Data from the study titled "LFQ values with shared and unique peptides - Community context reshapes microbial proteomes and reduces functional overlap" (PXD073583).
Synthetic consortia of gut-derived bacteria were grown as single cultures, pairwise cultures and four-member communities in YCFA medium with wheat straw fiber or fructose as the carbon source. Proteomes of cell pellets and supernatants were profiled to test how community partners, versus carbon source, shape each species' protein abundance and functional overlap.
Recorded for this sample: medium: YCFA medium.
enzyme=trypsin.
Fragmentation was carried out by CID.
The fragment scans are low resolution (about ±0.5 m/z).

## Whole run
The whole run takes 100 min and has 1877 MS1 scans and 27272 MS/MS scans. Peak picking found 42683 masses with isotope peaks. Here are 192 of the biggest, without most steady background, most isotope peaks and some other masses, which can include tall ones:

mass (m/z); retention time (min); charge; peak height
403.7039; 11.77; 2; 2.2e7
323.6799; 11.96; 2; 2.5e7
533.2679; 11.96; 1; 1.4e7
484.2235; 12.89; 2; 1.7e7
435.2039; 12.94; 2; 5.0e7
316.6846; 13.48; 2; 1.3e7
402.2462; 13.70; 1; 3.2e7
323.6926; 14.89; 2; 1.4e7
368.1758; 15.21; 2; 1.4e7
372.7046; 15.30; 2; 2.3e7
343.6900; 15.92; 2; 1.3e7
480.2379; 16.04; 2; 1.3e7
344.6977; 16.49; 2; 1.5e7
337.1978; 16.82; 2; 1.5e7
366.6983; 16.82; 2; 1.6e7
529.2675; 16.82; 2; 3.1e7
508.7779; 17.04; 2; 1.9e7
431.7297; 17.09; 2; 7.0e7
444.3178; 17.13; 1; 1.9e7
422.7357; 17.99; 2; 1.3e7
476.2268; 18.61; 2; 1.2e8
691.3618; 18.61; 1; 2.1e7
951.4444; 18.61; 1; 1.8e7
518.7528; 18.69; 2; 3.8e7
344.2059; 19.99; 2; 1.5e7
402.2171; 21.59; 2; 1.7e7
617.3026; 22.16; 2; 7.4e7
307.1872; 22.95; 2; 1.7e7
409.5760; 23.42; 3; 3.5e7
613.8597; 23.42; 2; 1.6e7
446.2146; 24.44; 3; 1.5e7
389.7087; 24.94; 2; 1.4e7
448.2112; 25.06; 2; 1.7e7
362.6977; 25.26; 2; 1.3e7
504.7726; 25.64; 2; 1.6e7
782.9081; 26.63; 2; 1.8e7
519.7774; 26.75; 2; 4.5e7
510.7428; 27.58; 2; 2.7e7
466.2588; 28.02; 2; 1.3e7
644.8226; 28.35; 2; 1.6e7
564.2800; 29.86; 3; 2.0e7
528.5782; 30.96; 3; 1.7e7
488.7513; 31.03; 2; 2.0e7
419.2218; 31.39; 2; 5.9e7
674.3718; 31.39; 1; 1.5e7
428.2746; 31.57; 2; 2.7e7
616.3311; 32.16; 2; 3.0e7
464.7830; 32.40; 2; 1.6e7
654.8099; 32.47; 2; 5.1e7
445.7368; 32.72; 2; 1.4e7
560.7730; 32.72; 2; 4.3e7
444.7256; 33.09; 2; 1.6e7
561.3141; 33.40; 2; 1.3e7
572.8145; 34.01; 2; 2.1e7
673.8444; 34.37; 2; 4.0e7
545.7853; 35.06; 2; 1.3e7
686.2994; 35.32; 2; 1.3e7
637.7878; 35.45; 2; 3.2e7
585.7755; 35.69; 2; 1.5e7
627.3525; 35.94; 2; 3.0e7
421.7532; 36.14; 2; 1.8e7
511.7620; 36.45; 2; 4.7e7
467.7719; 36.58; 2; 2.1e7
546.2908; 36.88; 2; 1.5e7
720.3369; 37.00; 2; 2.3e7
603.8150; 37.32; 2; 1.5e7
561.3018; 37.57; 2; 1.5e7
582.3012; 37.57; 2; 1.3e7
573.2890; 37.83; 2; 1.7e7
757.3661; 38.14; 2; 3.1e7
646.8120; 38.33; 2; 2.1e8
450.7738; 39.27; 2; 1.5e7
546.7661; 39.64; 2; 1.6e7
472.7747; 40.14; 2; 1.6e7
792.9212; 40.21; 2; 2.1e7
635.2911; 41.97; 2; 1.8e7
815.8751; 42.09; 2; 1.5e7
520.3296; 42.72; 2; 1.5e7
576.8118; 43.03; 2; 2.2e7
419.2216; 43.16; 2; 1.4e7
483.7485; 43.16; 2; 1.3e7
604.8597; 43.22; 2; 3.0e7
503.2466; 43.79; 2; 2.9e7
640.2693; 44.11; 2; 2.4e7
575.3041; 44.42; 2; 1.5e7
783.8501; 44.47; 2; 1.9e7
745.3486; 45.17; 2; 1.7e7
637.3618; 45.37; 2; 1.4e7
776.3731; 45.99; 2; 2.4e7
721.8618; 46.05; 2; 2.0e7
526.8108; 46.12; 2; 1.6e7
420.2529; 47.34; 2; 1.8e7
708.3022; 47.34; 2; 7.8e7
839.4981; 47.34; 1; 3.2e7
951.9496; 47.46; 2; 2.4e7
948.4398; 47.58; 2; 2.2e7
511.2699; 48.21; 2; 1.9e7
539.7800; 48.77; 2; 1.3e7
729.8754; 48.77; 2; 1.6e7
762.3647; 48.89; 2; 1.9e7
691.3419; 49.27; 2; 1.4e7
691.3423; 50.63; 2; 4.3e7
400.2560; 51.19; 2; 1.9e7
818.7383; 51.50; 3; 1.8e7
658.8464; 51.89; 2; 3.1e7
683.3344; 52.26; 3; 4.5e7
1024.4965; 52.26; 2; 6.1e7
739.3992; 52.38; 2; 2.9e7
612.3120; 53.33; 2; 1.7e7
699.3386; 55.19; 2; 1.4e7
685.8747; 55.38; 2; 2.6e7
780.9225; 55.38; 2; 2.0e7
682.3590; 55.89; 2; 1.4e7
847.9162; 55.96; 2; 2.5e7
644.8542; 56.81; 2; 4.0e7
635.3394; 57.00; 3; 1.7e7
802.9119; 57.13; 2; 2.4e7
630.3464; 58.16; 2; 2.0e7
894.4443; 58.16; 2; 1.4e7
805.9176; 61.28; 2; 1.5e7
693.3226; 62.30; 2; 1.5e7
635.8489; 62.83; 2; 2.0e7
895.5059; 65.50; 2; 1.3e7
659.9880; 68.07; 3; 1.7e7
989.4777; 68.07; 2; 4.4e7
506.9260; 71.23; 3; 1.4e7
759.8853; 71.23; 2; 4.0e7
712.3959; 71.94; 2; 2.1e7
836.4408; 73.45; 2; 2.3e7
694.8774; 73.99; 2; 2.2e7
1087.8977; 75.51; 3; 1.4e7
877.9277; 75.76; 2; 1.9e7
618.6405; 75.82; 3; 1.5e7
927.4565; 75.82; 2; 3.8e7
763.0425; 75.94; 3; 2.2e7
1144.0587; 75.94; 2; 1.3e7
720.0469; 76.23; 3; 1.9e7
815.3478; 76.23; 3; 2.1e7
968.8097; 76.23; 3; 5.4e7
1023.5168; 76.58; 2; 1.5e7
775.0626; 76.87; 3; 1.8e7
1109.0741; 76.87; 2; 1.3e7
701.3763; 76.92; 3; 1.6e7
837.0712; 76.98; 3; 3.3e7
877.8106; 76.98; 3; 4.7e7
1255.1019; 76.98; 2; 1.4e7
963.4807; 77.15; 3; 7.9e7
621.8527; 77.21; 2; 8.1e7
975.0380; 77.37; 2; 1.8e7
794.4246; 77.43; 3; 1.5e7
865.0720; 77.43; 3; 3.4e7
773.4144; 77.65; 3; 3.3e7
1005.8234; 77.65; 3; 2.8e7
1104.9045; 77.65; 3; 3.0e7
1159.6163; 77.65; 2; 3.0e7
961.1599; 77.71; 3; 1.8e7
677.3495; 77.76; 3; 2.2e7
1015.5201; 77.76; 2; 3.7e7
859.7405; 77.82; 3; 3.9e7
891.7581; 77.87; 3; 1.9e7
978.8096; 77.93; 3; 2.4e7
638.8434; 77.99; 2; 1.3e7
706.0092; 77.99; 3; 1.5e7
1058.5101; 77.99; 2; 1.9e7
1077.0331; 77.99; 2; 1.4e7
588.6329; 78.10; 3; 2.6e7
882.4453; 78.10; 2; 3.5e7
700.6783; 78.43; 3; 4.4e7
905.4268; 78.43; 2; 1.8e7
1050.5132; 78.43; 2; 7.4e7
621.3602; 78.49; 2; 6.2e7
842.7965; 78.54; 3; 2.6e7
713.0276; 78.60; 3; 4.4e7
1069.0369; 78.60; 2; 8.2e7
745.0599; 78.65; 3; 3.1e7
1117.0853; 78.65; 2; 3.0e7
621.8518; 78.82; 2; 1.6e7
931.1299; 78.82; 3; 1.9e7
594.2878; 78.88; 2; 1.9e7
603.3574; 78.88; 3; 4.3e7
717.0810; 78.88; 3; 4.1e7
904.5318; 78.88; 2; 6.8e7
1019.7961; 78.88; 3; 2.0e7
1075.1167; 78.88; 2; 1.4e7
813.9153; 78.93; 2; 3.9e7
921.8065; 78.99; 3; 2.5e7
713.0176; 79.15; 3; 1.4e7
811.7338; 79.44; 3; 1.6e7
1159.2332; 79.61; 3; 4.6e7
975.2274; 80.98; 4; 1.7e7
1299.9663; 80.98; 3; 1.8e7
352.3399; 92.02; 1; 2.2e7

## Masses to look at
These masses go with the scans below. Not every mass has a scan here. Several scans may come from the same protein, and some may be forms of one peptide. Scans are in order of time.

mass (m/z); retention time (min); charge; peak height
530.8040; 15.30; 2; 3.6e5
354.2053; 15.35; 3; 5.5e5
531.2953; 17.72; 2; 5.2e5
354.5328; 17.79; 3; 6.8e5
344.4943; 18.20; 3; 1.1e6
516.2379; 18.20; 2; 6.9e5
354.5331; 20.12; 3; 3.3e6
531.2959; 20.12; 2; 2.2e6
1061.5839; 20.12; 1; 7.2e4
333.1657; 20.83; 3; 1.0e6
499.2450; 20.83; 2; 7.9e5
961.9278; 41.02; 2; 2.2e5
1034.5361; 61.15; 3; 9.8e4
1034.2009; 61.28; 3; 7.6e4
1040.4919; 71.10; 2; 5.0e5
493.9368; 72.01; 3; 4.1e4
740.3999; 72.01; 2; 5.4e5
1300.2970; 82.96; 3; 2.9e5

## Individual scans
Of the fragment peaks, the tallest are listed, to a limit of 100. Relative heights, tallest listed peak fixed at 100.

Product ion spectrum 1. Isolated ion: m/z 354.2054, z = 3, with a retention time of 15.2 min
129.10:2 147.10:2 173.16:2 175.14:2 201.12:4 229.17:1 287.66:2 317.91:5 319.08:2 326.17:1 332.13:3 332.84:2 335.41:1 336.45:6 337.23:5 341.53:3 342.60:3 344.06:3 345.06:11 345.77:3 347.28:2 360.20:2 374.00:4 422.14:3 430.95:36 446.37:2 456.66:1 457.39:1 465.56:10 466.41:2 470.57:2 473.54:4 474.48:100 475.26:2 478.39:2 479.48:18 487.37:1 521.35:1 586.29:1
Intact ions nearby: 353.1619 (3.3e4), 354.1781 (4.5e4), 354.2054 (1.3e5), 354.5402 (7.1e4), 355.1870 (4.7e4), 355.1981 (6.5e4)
Peptide: LSNGDKVTVK, almost certain
Protein: Zinc-ribbon domain-containing protein (SAMN02745229_03081, A0A1M6B3I8, Butyrivibrio fibrisolvens)
Peak labels: 474.48 y9^2, 430.95 y8^2, 345.06 y6^2, 465.56 y9-H2O^2 or y9-NH3^2, 374.00 y7^2, 201.12 b2, 347.28 y3, 173.16 a2

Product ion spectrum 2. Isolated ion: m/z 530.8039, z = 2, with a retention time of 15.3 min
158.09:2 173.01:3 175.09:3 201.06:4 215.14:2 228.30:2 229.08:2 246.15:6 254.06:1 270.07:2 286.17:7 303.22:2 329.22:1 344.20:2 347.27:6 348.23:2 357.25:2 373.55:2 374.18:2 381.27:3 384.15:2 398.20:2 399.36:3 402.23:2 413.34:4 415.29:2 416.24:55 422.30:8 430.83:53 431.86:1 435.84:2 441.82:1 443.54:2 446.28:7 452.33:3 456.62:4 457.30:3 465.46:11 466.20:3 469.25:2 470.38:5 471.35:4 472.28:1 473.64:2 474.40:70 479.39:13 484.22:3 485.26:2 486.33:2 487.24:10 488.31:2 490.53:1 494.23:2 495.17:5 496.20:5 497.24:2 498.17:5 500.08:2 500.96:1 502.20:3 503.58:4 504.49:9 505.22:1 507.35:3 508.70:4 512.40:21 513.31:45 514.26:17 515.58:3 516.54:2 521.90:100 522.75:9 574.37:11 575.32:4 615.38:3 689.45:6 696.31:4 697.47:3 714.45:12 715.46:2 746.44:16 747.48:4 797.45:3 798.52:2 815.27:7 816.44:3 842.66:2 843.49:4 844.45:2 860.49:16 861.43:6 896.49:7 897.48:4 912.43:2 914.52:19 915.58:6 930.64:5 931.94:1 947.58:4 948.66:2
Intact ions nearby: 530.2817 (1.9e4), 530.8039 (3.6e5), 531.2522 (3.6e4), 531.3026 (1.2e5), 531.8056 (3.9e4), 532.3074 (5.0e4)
The same neutral mass as scan 1, at another charge and at about the same time. The peaks in common include that scan's b2, y3, y8^2 and y9^2.
Peptide: LSNGDKVTVK, almost certain
Protein: Zinc-ribbon domain-containing protein (SAMN02745229_03081, A0A1M6B3I8, Butyrivibrio fibrisolvens)
Peak labels: 521.90 precursor-H2O^2, 474.40 y9^2, 430.83 y8^2, 914.52 b9, 860.49 y8, 746.44 y7, 714.45 b7, 465.46 y9-H2O^2, 574.37 y5, 487.24 b5, 446.28 y4, 896.49 b9-H2O, 861.43 y8 M+1, 347.27 y3, 915.58 b9 M+1, 689.45 y6, 246.15 y2, 843.49 y8-NH3, 696.31 b7-H2O, 947.58 y9, 747.48 y7 M+1, 201.06 b2, 575.32 y5 M+1, 797.45 b8-H2O, 615.38 b6, 715.46 b7 M+1, 488.31 b5 M+1, 469.25 b5-H2O, 844.45 y8-NH3 M+1, 948.66 y9 M+1

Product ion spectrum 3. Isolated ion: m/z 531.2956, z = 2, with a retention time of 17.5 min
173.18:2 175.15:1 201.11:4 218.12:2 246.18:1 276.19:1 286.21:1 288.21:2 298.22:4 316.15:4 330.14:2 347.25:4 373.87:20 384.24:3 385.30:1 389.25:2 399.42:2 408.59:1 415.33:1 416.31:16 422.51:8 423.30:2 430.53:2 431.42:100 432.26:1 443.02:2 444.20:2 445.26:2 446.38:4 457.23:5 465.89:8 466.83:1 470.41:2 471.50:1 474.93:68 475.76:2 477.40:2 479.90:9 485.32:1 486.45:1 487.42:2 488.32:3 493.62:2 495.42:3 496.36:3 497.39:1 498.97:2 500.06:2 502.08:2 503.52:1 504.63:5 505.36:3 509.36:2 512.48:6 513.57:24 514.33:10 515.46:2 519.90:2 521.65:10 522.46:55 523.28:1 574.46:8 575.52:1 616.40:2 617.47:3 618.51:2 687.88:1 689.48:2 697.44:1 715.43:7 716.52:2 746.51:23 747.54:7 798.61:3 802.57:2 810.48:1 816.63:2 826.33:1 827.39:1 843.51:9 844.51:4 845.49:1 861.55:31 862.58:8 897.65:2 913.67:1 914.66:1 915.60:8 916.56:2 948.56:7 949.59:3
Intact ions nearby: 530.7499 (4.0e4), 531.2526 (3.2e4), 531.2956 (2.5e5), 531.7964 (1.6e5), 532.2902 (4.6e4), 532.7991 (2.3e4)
Compared with scan 1, the neutral mass is about 0.98 Da heavier. Shared peaks include scan 1's b2, y3, y7^2, y8^2 and y9^2.
Peptide: LSN[+0.9840]GDKVTVK, almost certain
Protein: Zinc-ribbon domain-containing protein (SAMN02745229_03081, A0A1M6B3I8, Butyrivibrio fibrisolvens)
Peak labels: 431.42 y8^2, 474.93 y9^2, 522.46 precursor-H2O^2, 861.55 y8, 746.51 y7, 373.87 y7^2, 843.51 y8-H2O, 422.51 y8-H2O^2, 915.60 b9, 862.58 y8 M+1, 574.46 y5, 747.54 y7 M+1, 948.56 y9, 715.43 b7, 316.15 b3, 347.25 y3, 201.11 b2, 298.22 b3-H2O, 446.38 y4, 949.59 y9 M+1, 488.32 b5, 916.56 b9 M+1, 897.65 b9-H2O, 689.48 y6, 716.52 b7 M+1, 575.52 y5 M+1

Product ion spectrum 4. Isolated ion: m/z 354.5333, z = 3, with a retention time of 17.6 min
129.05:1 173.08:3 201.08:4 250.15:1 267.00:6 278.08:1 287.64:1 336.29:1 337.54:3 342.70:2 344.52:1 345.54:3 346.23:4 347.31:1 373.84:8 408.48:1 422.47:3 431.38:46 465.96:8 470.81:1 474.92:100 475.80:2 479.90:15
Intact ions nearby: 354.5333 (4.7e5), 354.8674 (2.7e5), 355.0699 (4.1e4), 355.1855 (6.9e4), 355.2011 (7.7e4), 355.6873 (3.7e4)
The same neutral mass as scan 3, in a different charge state and at about the same time. Recurring here: scan 3's b2, y7^2, y8^2 and y9^2.
Peptide: LSN[+0.9840]GDKVTVK, highly likely
Protein: Zinc-ribbon domain-containing protein (SAMN02745229_03081, A0A1M6B3I8, Butyrivibrio fibrisolvens)
Peak labels: 474.92 y9^2, 431.38 y8^2, 373.84 y7^2, 201.08 b2, 345.54 y6^2, 173.08 a2

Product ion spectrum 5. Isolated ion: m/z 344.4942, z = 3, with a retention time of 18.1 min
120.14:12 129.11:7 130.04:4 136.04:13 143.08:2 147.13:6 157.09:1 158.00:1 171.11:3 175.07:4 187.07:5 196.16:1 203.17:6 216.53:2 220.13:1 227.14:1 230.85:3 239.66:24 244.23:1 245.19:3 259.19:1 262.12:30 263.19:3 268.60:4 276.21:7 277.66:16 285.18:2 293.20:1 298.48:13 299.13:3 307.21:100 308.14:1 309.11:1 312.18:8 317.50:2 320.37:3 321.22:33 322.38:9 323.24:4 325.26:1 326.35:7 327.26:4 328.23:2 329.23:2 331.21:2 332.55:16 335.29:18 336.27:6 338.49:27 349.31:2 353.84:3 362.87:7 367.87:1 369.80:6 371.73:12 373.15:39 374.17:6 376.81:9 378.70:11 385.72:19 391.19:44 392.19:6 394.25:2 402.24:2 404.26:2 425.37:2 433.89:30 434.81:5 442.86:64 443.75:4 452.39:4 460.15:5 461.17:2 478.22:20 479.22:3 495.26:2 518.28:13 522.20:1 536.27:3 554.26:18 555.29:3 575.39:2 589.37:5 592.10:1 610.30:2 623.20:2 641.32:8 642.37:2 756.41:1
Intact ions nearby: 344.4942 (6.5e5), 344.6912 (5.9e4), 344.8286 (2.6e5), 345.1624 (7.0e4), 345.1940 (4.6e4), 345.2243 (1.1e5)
Peptide: FKSDYEDK, almost certain
Protein: Zinc-ribbon domain-containing protein (SAMN02745229_03081, A0A1M6B3I8, Butyrivibrio fibrisolvens)
Peak labels: 442.86 y7^2, 391.19 y3, 373.15 y3-H2O, 321.22 b5^2, 262.12 y2, 338.49 precursor-H2O^3, 239.66 b4^2, 478.22 b4, 385.72 b6^2, 554.26 y4, 335.29 y5^2 or a3, 277.66 y4^2, 136.04 immonium Y, 120.14 immonium F, 378.70 y6^2, 376.81 b6-H2O^2, 312.18 b5-H2O^2, 641.32 b5, 129.11 y1-H2O, 276.21 b2, 392.19 y3 M+1, 147.13 y1, 555.29 y4 M+1, 479.22 b4 M+1, 536.27 y4-H2O, 642.37 b5 M+1

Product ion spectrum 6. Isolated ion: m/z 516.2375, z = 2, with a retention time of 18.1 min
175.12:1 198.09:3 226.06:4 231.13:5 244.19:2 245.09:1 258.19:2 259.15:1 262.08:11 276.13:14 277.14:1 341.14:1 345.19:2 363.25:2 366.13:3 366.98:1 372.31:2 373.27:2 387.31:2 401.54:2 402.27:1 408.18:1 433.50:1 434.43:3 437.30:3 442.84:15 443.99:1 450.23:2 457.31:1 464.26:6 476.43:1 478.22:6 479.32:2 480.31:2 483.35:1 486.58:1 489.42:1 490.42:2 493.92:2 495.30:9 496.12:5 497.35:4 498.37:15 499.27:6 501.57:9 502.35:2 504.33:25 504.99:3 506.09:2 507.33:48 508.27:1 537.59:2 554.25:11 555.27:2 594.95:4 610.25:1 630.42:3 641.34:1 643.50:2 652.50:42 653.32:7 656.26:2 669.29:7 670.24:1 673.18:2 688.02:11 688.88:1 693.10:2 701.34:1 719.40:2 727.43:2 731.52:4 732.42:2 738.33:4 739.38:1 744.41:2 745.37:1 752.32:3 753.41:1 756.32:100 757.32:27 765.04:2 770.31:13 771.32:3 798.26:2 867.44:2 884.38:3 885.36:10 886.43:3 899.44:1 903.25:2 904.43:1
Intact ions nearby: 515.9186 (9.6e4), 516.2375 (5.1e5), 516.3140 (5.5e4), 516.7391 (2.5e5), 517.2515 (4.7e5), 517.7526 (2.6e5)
Same neutral mass as scan 5, in a different charge state and at about the same time. The peaks in common include that scan's b2, b4, y2, y4 and y7^2.
Peptide: FKSDYEDK, almost certain
Protein: Zinc-ribbon domain-containing protein (SAMN02745229_03081, A0A1M6B3I8, Butyrivibrio fibrisolvens)
Peak labels: 756.32 y6, 507.33 precursor-H2O^2, 757.32 y6 M+1, 442.84 y7^2, 276.13 b2, 770.31 b6, 262.08 y2, 554.25 y4, 885.36 b7, 669.29 y5, 478.22 b4, 738.33 y6-H2O, 771.32 b6 M+1, 752.32 b6-H2O, 884.38 y7, 886.43 b7 M+1, 244.19 y2-H2O, 363.25 b3, 555.27 y4 M+1, 479.32 b4 M+1, 739.38 y6-H2O M+1, 753.41 b6-H2O M+1, 670.24 y5 M+1

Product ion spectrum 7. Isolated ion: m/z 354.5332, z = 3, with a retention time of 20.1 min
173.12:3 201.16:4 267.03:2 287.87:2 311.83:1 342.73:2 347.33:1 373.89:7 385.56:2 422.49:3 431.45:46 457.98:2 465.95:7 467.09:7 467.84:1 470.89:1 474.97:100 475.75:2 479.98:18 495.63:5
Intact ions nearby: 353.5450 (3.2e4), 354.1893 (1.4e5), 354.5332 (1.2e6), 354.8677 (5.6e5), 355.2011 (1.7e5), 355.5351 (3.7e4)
The same precursor as scan 4, but 3 min later. Recurring here: that scan's b2, y7^2, y8^2 and y9^2.
Peptide: LSN[+0.9840]GDKVTVK, highly likely
Protein: Zinc-ribbon domain-containing protein (SAMN02745229_03081, A0A1M6B3I8, Butyrivibrio fibrisolvens)
Peak labels: 474.97 y9^2, 431.45 y8^2, 373.89 y7^2, 465.95 y9-H2O^2, 201.16 b2, 173.12 a2

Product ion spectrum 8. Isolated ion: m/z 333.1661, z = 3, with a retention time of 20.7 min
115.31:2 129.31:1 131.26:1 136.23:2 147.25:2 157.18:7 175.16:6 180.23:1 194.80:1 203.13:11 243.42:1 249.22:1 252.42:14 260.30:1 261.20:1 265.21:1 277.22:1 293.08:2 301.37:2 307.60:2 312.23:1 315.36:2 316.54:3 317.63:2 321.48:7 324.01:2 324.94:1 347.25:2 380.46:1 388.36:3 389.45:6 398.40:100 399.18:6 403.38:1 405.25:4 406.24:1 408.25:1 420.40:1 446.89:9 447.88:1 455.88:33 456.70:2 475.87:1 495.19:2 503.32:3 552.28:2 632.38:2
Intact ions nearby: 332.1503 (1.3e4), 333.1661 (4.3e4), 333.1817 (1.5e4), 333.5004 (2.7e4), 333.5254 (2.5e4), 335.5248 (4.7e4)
Peptide: SDYEDKIK, almost certain
Protein: Zinc-ribbon domain-containing protein (SAMN02745229_03081, A0A1M6B3I8, Butyrivibrio fibrisolvens)
Peak labels: 398.40 y6^2, 455.88 y7^2, 252.42 y4^2, 203.13 b2, 446.89 y7-H2O^2, 175.16 a2, 389.45 y6-H2O^2, 503.32 y4, 388.36 y3, 147.25 y1

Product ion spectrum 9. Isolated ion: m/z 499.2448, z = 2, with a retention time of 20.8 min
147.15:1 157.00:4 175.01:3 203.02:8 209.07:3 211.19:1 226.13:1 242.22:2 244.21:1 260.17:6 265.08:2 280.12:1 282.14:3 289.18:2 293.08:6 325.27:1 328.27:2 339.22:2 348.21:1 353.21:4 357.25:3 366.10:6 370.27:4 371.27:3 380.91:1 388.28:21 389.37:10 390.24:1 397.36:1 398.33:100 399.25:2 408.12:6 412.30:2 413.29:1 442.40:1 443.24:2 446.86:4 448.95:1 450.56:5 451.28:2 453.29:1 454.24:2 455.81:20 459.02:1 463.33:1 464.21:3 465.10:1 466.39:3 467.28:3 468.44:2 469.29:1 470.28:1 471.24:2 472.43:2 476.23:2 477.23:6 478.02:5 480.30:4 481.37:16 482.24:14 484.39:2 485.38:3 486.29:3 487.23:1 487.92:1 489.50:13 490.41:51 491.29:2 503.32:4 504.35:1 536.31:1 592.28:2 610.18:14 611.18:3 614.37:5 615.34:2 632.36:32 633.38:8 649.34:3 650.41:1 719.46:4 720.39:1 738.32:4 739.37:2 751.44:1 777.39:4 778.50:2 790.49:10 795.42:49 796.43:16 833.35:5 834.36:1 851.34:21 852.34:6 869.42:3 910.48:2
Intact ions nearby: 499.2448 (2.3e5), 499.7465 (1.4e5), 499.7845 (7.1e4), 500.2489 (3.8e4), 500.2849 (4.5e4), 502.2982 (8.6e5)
The same neutral mass as scan 8, at another charge and at about the same time. The peaks in common include that scan's b2, y3, y4, y6^2 and y7^2.
Peptide: SDYEDKIK, almost certain
Protein: Zinc-ribbon domain-containing protein (SAMN02745229_03081, A0A1M6B3I8, Butyrivibrio fibrisolvens)
Peak labels: 398.33 y6^2, 490.41 precursor-H2O^2, 795.42 y6, 632.36 y5, 388.28 y3, 851.34 b7, 455.81 y7^2, 796.43 y6 M+1, 610.18 b5, 633.38 y5 M+1, 203.02 b2, 260.17 y2, 477.23 b4-H2O, 852.34 b7 M+1, 366.10 b3, 614.37 y5-H2O, 833.35 b7-H2O, 777.39 y6-H2O, 370.27 y3-H2O, 503.32 y4, 738.32 b6, 175.01 a2, 485.38 y4-H2O, 611.18 b5 M+1, 242.22 y2-H2O, 778.50 y6-H2O M+1, 739.37 b6 M+1, 504.35 y4 M+1

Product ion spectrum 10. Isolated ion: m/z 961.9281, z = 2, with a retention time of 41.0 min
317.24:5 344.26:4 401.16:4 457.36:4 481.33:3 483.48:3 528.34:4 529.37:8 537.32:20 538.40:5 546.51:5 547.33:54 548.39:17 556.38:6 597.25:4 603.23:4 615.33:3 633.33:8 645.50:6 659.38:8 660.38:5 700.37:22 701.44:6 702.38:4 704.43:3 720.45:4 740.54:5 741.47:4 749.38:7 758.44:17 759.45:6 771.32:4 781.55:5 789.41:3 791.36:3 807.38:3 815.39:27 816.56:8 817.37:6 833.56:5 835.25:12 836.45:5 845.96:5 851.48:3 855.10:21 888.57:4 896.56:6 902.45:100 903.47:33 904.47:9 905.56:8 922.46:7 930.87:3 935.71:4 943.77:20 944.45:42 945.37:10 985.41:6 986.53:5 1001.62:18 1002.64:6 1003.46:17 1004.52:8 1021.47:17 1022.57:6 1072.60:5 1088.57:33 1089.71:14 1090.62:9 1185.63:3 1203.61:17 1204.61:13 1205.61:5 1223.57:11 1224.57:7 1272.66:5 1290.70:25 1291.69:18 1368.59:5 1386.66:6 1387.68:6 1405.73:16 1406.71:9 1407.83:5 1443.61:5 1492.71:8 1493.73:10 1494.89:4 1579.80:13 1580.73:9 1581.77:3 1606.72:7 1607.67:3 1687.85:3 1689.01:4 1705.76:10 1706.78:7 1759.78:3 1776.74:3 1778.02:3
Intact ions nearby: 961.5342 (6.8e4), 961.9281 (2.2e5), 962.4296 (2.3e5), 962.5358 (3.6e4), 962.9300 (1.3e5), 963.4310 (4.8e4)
Peptide: ITESSDSDSVSDYGYVAK, almost certain
Protein: CvpA family protein (SAMN02745229_02021, A0A1M5Z7I7, Butyrivibrio fibrisolvens)
Peak labels: 902.45 y8, 1088.57 y10, 903.47 y8 M+1, 815.39 y7, 1290.70 y12, 700.37 y6, 855.10 y16^2, 537.32 y5, 1001.62 y9, 1291.69 y12 M+1, 1203.61 y11, 1003.46 b10-H2O, 1021.47 b10, 1405.73 y13, 1089.71 y10 M+1, 1579.80 y15, 1204.61 y11 M+1, 835.25 b8, 1223.57 b12, 1705.76 b16, 1406.71 y13 M+1, 1580.73 y15 M+1, 1004.52 b10-H2O M+1, 1492.71 y14, 816.56 y7 M+1, 633.33 b6, 1706.78 b16 M+1, 1606.72 b15, 922.46 b9, 1224.57 b12 M+1, 1002.64 y9 M+1, 1386.66 b13, 701.44 y6 M+1, 1022.57 b10 M+1, 836.45 b8 M+1, 1368.59 b13-H2O, 1443.61 b14, 317.24 y3, 538.40 y5 M+1, 1272.66 y12-H2O, 344.26 b3, 720.45 b7, 1689.01 b16-H2O M+1, 615.33 b6-H2O, 1687.85 b16-H2O, 807.38 a8, 1185.63 y11-H2O, 1607.67 b15 M+1, 1776.74 b17

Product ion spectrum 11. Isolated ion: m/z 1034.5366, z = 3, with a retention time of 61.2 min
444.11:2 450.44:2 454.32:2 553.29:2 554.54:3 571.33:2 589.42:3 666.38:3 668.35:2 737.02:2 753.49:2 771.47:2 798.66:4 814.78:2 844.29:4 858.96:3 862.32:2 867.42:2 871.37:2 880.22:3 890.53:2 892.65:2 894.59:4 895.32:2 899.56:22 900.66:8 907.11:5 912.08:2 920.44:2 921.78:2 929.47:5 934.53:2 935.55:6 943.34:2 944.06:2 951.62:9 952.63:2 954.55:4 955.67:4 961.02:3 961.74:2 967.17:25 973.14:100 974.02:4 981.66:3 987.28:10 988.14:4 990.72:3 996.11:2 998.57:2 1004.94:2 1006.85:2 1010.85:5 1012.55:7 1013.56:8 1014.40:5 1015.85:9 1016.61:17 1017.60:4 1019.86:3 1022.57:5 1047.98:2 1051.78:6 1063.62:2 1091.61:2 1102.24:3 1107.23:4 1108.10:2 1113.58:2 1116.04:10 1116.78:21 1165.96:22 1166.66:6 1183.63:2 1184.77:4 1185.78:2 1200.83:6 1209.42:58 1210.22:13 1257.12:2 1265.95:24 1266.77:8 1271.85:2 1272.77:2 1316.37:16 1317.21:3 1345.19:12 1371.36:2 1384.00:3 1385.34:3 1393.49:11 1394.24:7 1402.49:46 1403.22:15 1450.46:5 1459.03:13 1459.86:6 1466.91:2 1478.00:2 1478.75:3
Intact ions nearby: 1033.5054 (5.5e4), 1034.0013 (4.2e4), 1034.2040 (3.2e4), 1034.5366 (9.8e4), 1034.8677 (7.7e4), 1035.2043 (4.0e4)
Peptide: ALLN[+0.9840]GTLSVEEANTENTASTAIPETKPISK via the M+1 peak, highly likely
Protein: CvpA family protein (SAMN02745229_02021, A0A1M5Z7I7, Butyrivibrio fibrisolvens)
Peak labels: 973.14 y28^3, 1209.42 y23^2, 1402.49 y27^2, 967.17 y28-H2O^3 or y28-NH3^3, 1265.95 y24^2, 899.56 y8, 1165.96 y22^2, 1316.37 y25^2, 1459.03 y28^2, 987.28 y19^2, 1116.04 y21^2, 951.62 y18^2, 900.66 y8 M+1, 1012.55 y9, 1166.66 y11-H2O, 1051.78 y20^2, 1184.77 y11, 894.59 y17^2, 666.38 b7-H2O, 571.33 b6, 771.47 b8, 753.49 b8-H2O, 1185.78 y11 M+1

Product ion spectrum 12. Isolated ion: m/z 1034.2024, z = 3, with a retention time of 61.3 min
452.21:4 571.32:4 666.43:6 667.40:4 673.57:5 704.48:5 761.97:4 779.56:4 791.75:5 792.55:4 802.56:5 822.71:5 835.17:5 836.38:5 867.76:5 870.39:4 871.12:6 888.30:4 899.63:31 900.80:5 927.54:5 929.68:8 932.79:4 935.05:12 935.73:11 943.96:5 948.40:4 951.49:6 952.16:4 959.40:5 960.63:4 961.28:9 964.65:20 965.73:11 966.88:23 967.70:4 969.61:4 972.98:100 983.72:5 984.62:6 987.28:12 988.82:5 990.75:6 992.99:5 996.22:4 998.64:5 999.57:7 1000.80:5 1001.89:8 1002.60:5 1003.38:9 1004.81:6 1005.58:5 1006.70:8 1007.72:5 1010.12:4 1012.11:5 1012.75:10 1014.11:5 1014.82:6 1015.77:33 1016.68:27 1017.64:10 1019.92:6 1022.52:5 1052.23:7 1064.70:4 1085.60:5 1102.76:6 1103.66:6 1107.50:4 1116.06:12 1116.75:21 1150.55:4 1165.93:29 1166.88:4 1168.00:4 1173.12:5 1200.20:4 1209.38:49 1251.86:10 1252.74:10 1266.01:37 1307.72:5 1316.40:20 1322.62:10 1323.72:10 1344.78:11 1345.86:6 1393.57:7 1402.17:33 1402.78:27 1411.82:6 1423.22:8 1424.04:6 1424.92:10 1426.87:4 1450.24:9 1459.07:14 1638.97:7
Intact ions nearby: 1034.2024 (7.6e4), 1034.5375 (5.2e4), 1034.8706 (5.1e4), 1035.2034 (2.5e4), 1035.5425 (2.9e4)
Peptide: ALLN[+0.9840]GTLSVEEANTENTASTAIPETKPISK, highly likely
Protein: CvpA family protein (SAMN02745229_02021, A0A1M5Z7I7, Butyrivibrio fibrisolvens)
Peak labels: 972.98 y28^3, 1209.38 y23^2, 1266.01 y24^2, 1402.17 y27^2, 899.63 y8, 1165.93 y22^2, 1316.40 y25^2, 1459.07 y28^2, 1116.06 y21^2, 987.28 y19^2, 1344.78 y26^2, 1012.75 y9, 999.57 b10, 951.49 y18^2, 666.43 b7-H2O, 900.80 y8 M+1, 673.57 y6, 802.56 y7, 779.56 y15^2, 452.21 b5-H2O, 571.32 b6, 870.39 b9

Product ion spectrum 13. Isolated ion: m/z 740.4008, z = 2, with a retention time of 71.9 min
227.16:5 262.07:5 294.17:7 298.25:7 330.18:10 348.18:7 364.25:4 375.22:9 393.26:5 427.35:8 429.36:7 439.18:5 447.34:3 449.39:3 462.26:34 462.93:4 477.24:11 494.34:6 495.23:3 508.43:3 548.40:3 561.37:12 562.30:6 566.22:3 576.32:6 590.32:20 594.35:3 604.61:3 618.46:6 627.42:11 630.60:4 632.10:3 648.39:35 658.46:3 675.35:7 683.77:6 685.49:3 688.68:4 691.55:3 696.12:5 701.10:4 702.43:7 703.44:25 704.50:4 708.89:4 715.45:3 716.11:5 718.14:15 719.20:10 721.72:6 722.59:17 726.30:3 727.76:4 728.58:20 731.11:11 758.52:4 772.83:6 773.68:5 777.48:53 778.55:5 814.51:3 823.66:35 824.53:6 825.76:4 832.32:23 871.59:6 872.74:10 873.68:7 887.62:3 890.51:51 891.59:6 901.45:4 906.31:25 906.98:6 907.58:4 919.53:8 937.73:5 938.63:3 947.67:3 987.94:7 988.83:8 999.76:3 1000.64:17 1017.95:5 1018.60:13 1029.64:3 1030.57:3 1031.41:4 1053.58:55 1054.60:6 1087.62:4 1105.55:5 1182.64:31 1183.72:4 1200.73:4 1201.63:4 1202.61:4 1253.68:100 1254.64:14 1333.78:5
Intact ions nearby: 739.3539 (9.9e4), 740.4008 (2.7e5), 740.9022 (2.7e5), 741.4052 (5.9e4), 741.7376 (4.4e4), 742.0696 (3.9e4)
Peptide: LIAEYLESVSLDK, almost certain
Protein: Zinc-ribbon domain-containing protein (SAMN02745229_03081, A0A1M6B3I8, Butyrivibrio fibrisolvens)
Peak labels: 1253.68 y11, 1053.58 y9, 777.48 y7, 890.51 y8, 648.39 y6, 462.26 y4, 1182.64 y10, 703.44 b6, 590.32 b5, 1000.64 b9-H2O, 1254.64 y11 M+1, 1018.60 b9, 561.37 y5, 627.42 y11^2, 375.22 y3, 919.53 b8, 427.35 b4, 298.25 b3, 1054.60 y9 M+1, 1333.78 b12, 1105.55 b10, 778.55 y7 M+1, 227.16 b2, 901.45 b8-H2O, 1200.73 b11-H2O, 1087.62 b10-H2O, 1201.63 b11-H2O M+1, 1183.72 y10 M+1, 704.50 b6 M+1, 814.51 b7-H2O, 685.49 b6-H2O

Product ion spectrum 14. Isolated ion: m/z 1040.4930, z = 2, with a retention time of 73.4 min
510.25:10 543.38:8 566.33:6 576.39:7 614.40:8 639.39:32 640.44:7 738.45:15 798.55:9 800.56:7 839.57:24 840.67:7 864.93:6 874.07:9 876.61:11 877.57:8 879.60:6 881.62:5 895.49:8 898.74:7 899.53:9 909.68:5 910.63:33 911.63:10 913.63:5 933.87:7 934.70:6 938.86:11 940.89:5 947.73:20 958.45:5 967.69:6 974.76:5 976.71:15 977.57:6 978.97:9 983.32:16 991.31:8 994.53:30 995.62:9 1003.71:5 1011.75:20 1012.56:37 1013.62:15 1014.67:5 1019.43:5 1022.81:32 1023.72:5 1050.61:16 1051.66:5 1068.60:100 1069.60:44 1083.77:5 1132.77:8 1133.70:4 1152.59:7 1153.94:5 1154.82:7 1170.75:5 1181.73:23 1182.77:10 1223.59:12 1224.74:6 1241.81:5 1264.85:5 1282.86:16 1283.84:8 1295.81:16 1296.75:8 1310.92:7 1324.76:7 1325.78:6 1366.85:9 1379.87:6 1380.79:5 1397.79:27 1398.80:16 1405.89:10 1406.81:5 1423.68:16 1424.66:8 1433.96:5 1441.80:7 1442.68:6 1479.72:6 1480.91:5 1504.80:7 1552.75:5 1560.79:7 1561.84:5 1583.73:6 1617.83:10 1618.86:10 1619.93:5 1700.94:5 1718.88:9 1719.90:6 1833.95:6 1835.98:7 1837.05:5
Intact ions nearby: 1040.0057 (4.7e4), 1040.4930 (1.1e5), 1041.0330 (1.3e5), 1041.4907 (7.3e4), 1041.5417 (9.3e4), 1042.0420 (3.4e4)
Peptide: VSFEGYDTLGTATVEFDTK, almost certain
Protein: Zinc-ribbon domain-containing protein (SAMN02745229_03081, A0A1M6B3I8, Butyrivibrio fibrisolvens)
Peak labels: 1068.60 y10, 1012.56 b9, 910.63 y8, 639.39 y5, 994.53 b9-H2O, 1397.79 y13, 839.57 y7, 1181.73 y11, 1011.75 y9, 947.73 y17^2, 1282.86 y12, 1398.80 y13 M+1, 1050.61 y10-H2O, 1423.68 b14-H2O, 1013.62 b9 M+1, 738.45 y6, 1223.59 b12-H2O, 510.25 y4, 1618.86 y15 M+1, 1617.83 y15, 1182.77 y11 M+1, 911.63 y8 M+1, 995.62 b9-H2O M+1, 899.53 b8, 874.07 y16^2, 798.55 b7, 1283.84 y12 M+1, 1424.66 b14-H2O M+1, 1560.79 y14, 840.67 y7 M+1, 1324.76 b13-H2O, 640.44 y5 M+1, 1152.59 b11-H2O, 1441.80 b14, 1379.87 y13-H2O, 1224.74 b12-H2O M+1, 1325.78 b13-H2O M+1, 1442.68 b14 M+1, 1241.81 b12, 1170.75 b11, 1561.84 y14 M+1, 1552.75 b15-H2O

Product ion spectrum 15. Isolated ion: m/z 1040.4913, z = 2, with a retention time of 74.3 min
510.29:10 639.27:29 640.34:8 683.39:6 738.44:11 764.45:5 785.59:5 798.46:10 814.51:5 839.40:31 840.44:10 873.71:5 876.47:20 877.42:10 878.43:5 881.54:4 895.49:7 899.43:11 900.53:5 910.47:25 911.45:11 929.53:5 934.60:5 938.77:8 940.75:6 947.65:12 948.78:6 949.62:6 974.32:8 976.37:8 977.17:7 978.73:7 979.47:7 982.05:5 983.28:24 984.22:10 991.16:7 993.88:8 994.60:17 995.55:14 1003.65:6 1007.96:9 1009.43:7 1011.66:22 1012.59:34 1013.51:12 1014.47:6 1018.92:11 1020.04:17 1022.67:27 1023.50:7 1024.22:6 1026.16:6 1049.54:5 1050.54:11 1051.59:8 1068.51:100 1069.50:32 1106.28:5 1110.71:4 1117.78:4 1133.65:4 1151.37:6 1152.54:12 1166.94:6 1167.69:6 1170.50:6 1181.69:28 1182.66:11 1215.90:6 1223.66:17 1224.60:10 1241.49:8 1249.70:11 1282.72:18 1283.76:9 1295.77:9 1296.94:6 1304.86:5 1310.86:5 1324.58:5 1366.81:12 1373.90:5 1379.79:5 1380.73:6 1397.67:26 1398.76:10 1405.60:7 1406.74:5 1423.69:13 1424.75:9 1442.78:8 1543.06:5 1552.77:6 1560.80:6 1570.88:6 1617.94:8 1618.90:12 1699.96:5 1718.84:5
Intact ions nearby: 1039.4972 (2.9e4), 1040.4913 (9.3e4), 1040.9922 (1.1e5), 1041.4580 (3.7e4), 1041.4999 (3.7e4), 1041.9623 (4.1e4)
Same precursor as scan 14. The peaks in common include that scan's y8, y9, y10, y11, y12, y13, y14 and y17^2.
Peptide: VSFEGYDTLGTATVEFDTK, almost certain
Protein: Zinc-ribbon domain-containing protein (SAMN02745229_03081, A0A1M6B3I8, Butyrivibrio fibrisolvens)
Peak labels: 1068.51 y10, 1012.59 b9, 839.40 y7, 639.27 y5, 1181.69 y11, 1397.67 y13, 910.47 y8, 1011.66 y9, 1282.72 y12, 1223.66 b12-H2O, 1423.69 b14-H2O, 947.65 y17^2, 1013.51 b9 M+1, 1152.54 b11-H2O, 899.43 b8, 1050.54 y10-H2O, 1182.66 y11 M+1, 911.45 y8 M+1, 738.44 y6, 798.46 b7, 1398.76 y13 M+1, 1224.60 b12-H2O M+1, 840.44 y7 M+1, 510.29 y4, 1283.76 y12 M+1, 1424.75 b14-H2O M+1, 1241.49 b12, 640.34 y5 M+1, 991.16 y18^2, 1570.88 b15, 1170.50 b11, 1552.77 b15-H2O, 1560.80 y14, 1380.73 y13-NH3, 683.39 b6, 1324.58 b13-H2O, 900.53 b8 M+1

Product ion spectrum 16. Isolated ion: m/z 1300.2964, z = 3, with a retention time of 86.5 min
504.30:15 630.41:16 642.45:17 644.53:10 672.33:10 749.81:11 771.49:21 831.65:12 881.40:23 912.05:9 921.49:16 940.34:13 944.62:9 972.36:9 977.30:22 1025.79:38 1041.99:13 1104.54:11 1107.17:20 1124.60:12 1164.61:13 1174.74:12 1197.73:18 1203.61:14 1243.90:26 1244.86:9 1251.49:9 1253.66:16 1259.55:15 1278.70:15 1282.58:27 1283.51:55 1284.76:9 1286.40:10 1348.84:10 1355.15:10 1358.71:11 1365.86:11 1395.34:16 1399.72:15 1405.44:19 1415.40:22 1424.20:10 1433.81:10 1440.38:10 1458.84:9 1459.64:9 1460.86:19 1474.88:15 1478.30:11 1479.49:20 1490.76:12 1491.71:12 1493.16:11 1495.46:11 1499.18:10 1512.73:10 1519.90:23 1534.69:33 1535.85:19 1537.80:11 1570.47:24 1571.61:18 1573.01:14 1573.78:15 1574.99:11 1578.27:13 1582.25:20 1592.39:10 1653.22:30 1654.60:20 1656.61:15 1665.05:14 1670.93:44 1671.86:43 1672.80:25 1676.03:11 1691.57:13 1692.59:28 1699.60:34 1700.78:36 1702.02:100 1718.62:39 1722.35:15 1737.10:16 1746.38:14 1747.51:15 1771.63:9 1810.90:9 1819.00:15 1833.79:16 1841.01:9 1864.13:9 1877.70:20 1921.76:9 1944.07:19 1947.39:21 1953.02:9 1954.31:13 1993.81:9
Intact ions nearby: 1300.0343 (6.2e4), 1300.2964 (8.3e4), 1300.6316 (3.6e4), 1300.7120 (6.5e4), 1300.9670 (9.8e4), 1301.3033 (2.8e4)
Peptide: no confident match

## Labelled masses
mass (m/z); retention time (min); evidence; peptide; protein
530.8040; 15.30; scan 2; LSNGDKVTVK; Zinc-ribbon domain-containing protein (A0A1M6B3I8)
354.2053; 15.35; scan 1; LSNGDKVTVK; Zinc-ribbon domain-containing protein (A0A1M6B3I8)
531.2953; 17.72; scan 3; LSN[+0.9840]GDKVTVK; Zinc-ribbon domain-containing protein (A0A1M6B3I8)
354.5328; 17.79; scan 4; LSN[+0.9840]GDKVTVK; Zinc-ribbon domain-containing protein (A0A1M6B3I8)
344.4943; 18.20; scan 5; FKSDYEDK; Zinc-ribbon domain-containing protein (A0A1M6B3I8)
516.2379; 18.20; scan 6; FKSDYEDK; Zinc-ribbon domain-containing protein (A0A1M6B3I8)
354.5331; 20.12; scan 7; LSN[+0.9840]GDKVTVK; Zinc-ribbon domain-containing protein (A0A1M6B3I8)
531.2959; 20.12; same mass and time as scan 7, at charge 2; LSN[+0.9840]GDKVTVK; Zinc-ribbon domain-containing protein (A0A1M6B3I8)
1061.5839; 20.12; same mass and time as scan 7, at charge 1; LSN[+0.9840]GDKVTVK; Zinc-ribbon domain-containing protein (A0A1M6B3I8)
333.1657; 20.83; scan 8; SDYEDKIK; Zinc-ribbon domain-containing protein (A0A1M6B3I8)
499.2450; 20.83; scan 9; SDYEDKIK; Zinc-ribbon domain-containing protein (A0A1M6B3I8)
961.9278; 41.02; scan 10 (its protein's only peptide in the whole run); ITESSDSDSVSDYGYVAK; CvpA family protein (A0A1M5Z7I7) (rests on one peptide)
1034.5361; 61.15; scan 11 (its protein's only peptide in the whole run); ALLN[+0.9840]GTLSVEEANTENTASTAIPETKPISK via the M+1 peak; CvpA family protein (A0A1M5Z7I7) (rests on one peptide)
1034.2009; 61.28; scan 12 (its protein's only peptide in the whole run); ALLN[+0.9840]GTLSVEEANTENTASTAIPETKPISK; CvpA family protein (A0A1M5Z7I7) (rests on one peptide)
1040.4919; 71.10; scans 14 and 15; VSFEGYDTLGTATVEFDTK; Zinc-ribbon domain-containing protein (A0A1M6B3I8)
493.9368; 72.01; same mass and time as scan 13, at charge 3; LIAEYLESVSLDK; Zinc-ribbon domain-containing protein (A0A1M6B3I8)
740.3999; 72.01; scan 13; LIAEYLESVSLDK; Zinc-ribbon domain-containing protein (A0A1M6B3I8)
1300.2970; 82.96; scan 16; unknown; -

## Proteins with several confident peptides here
- Scans 1, 2, 3, 4, 5, 6, 7, 8, 9, 13, 14 and 15: 5 peptides of Zinc-ribbon domain-containing protein (SAMN02745229_03081, A0A1M6B3I8, Butyrivibrio fibrisolvens). These scans cover residues 125-143, 145-154, 170-182 and 186-195 of its 536 residues.
- Scans 10, 11 and 12: 2 peptides of CvpA family protein (SAMN02745229_02021, A0A1M5Z7I7, Butyrivibrio fibrisolvens). These scans cover residues 343-360 and 474-503 of its 570 residues.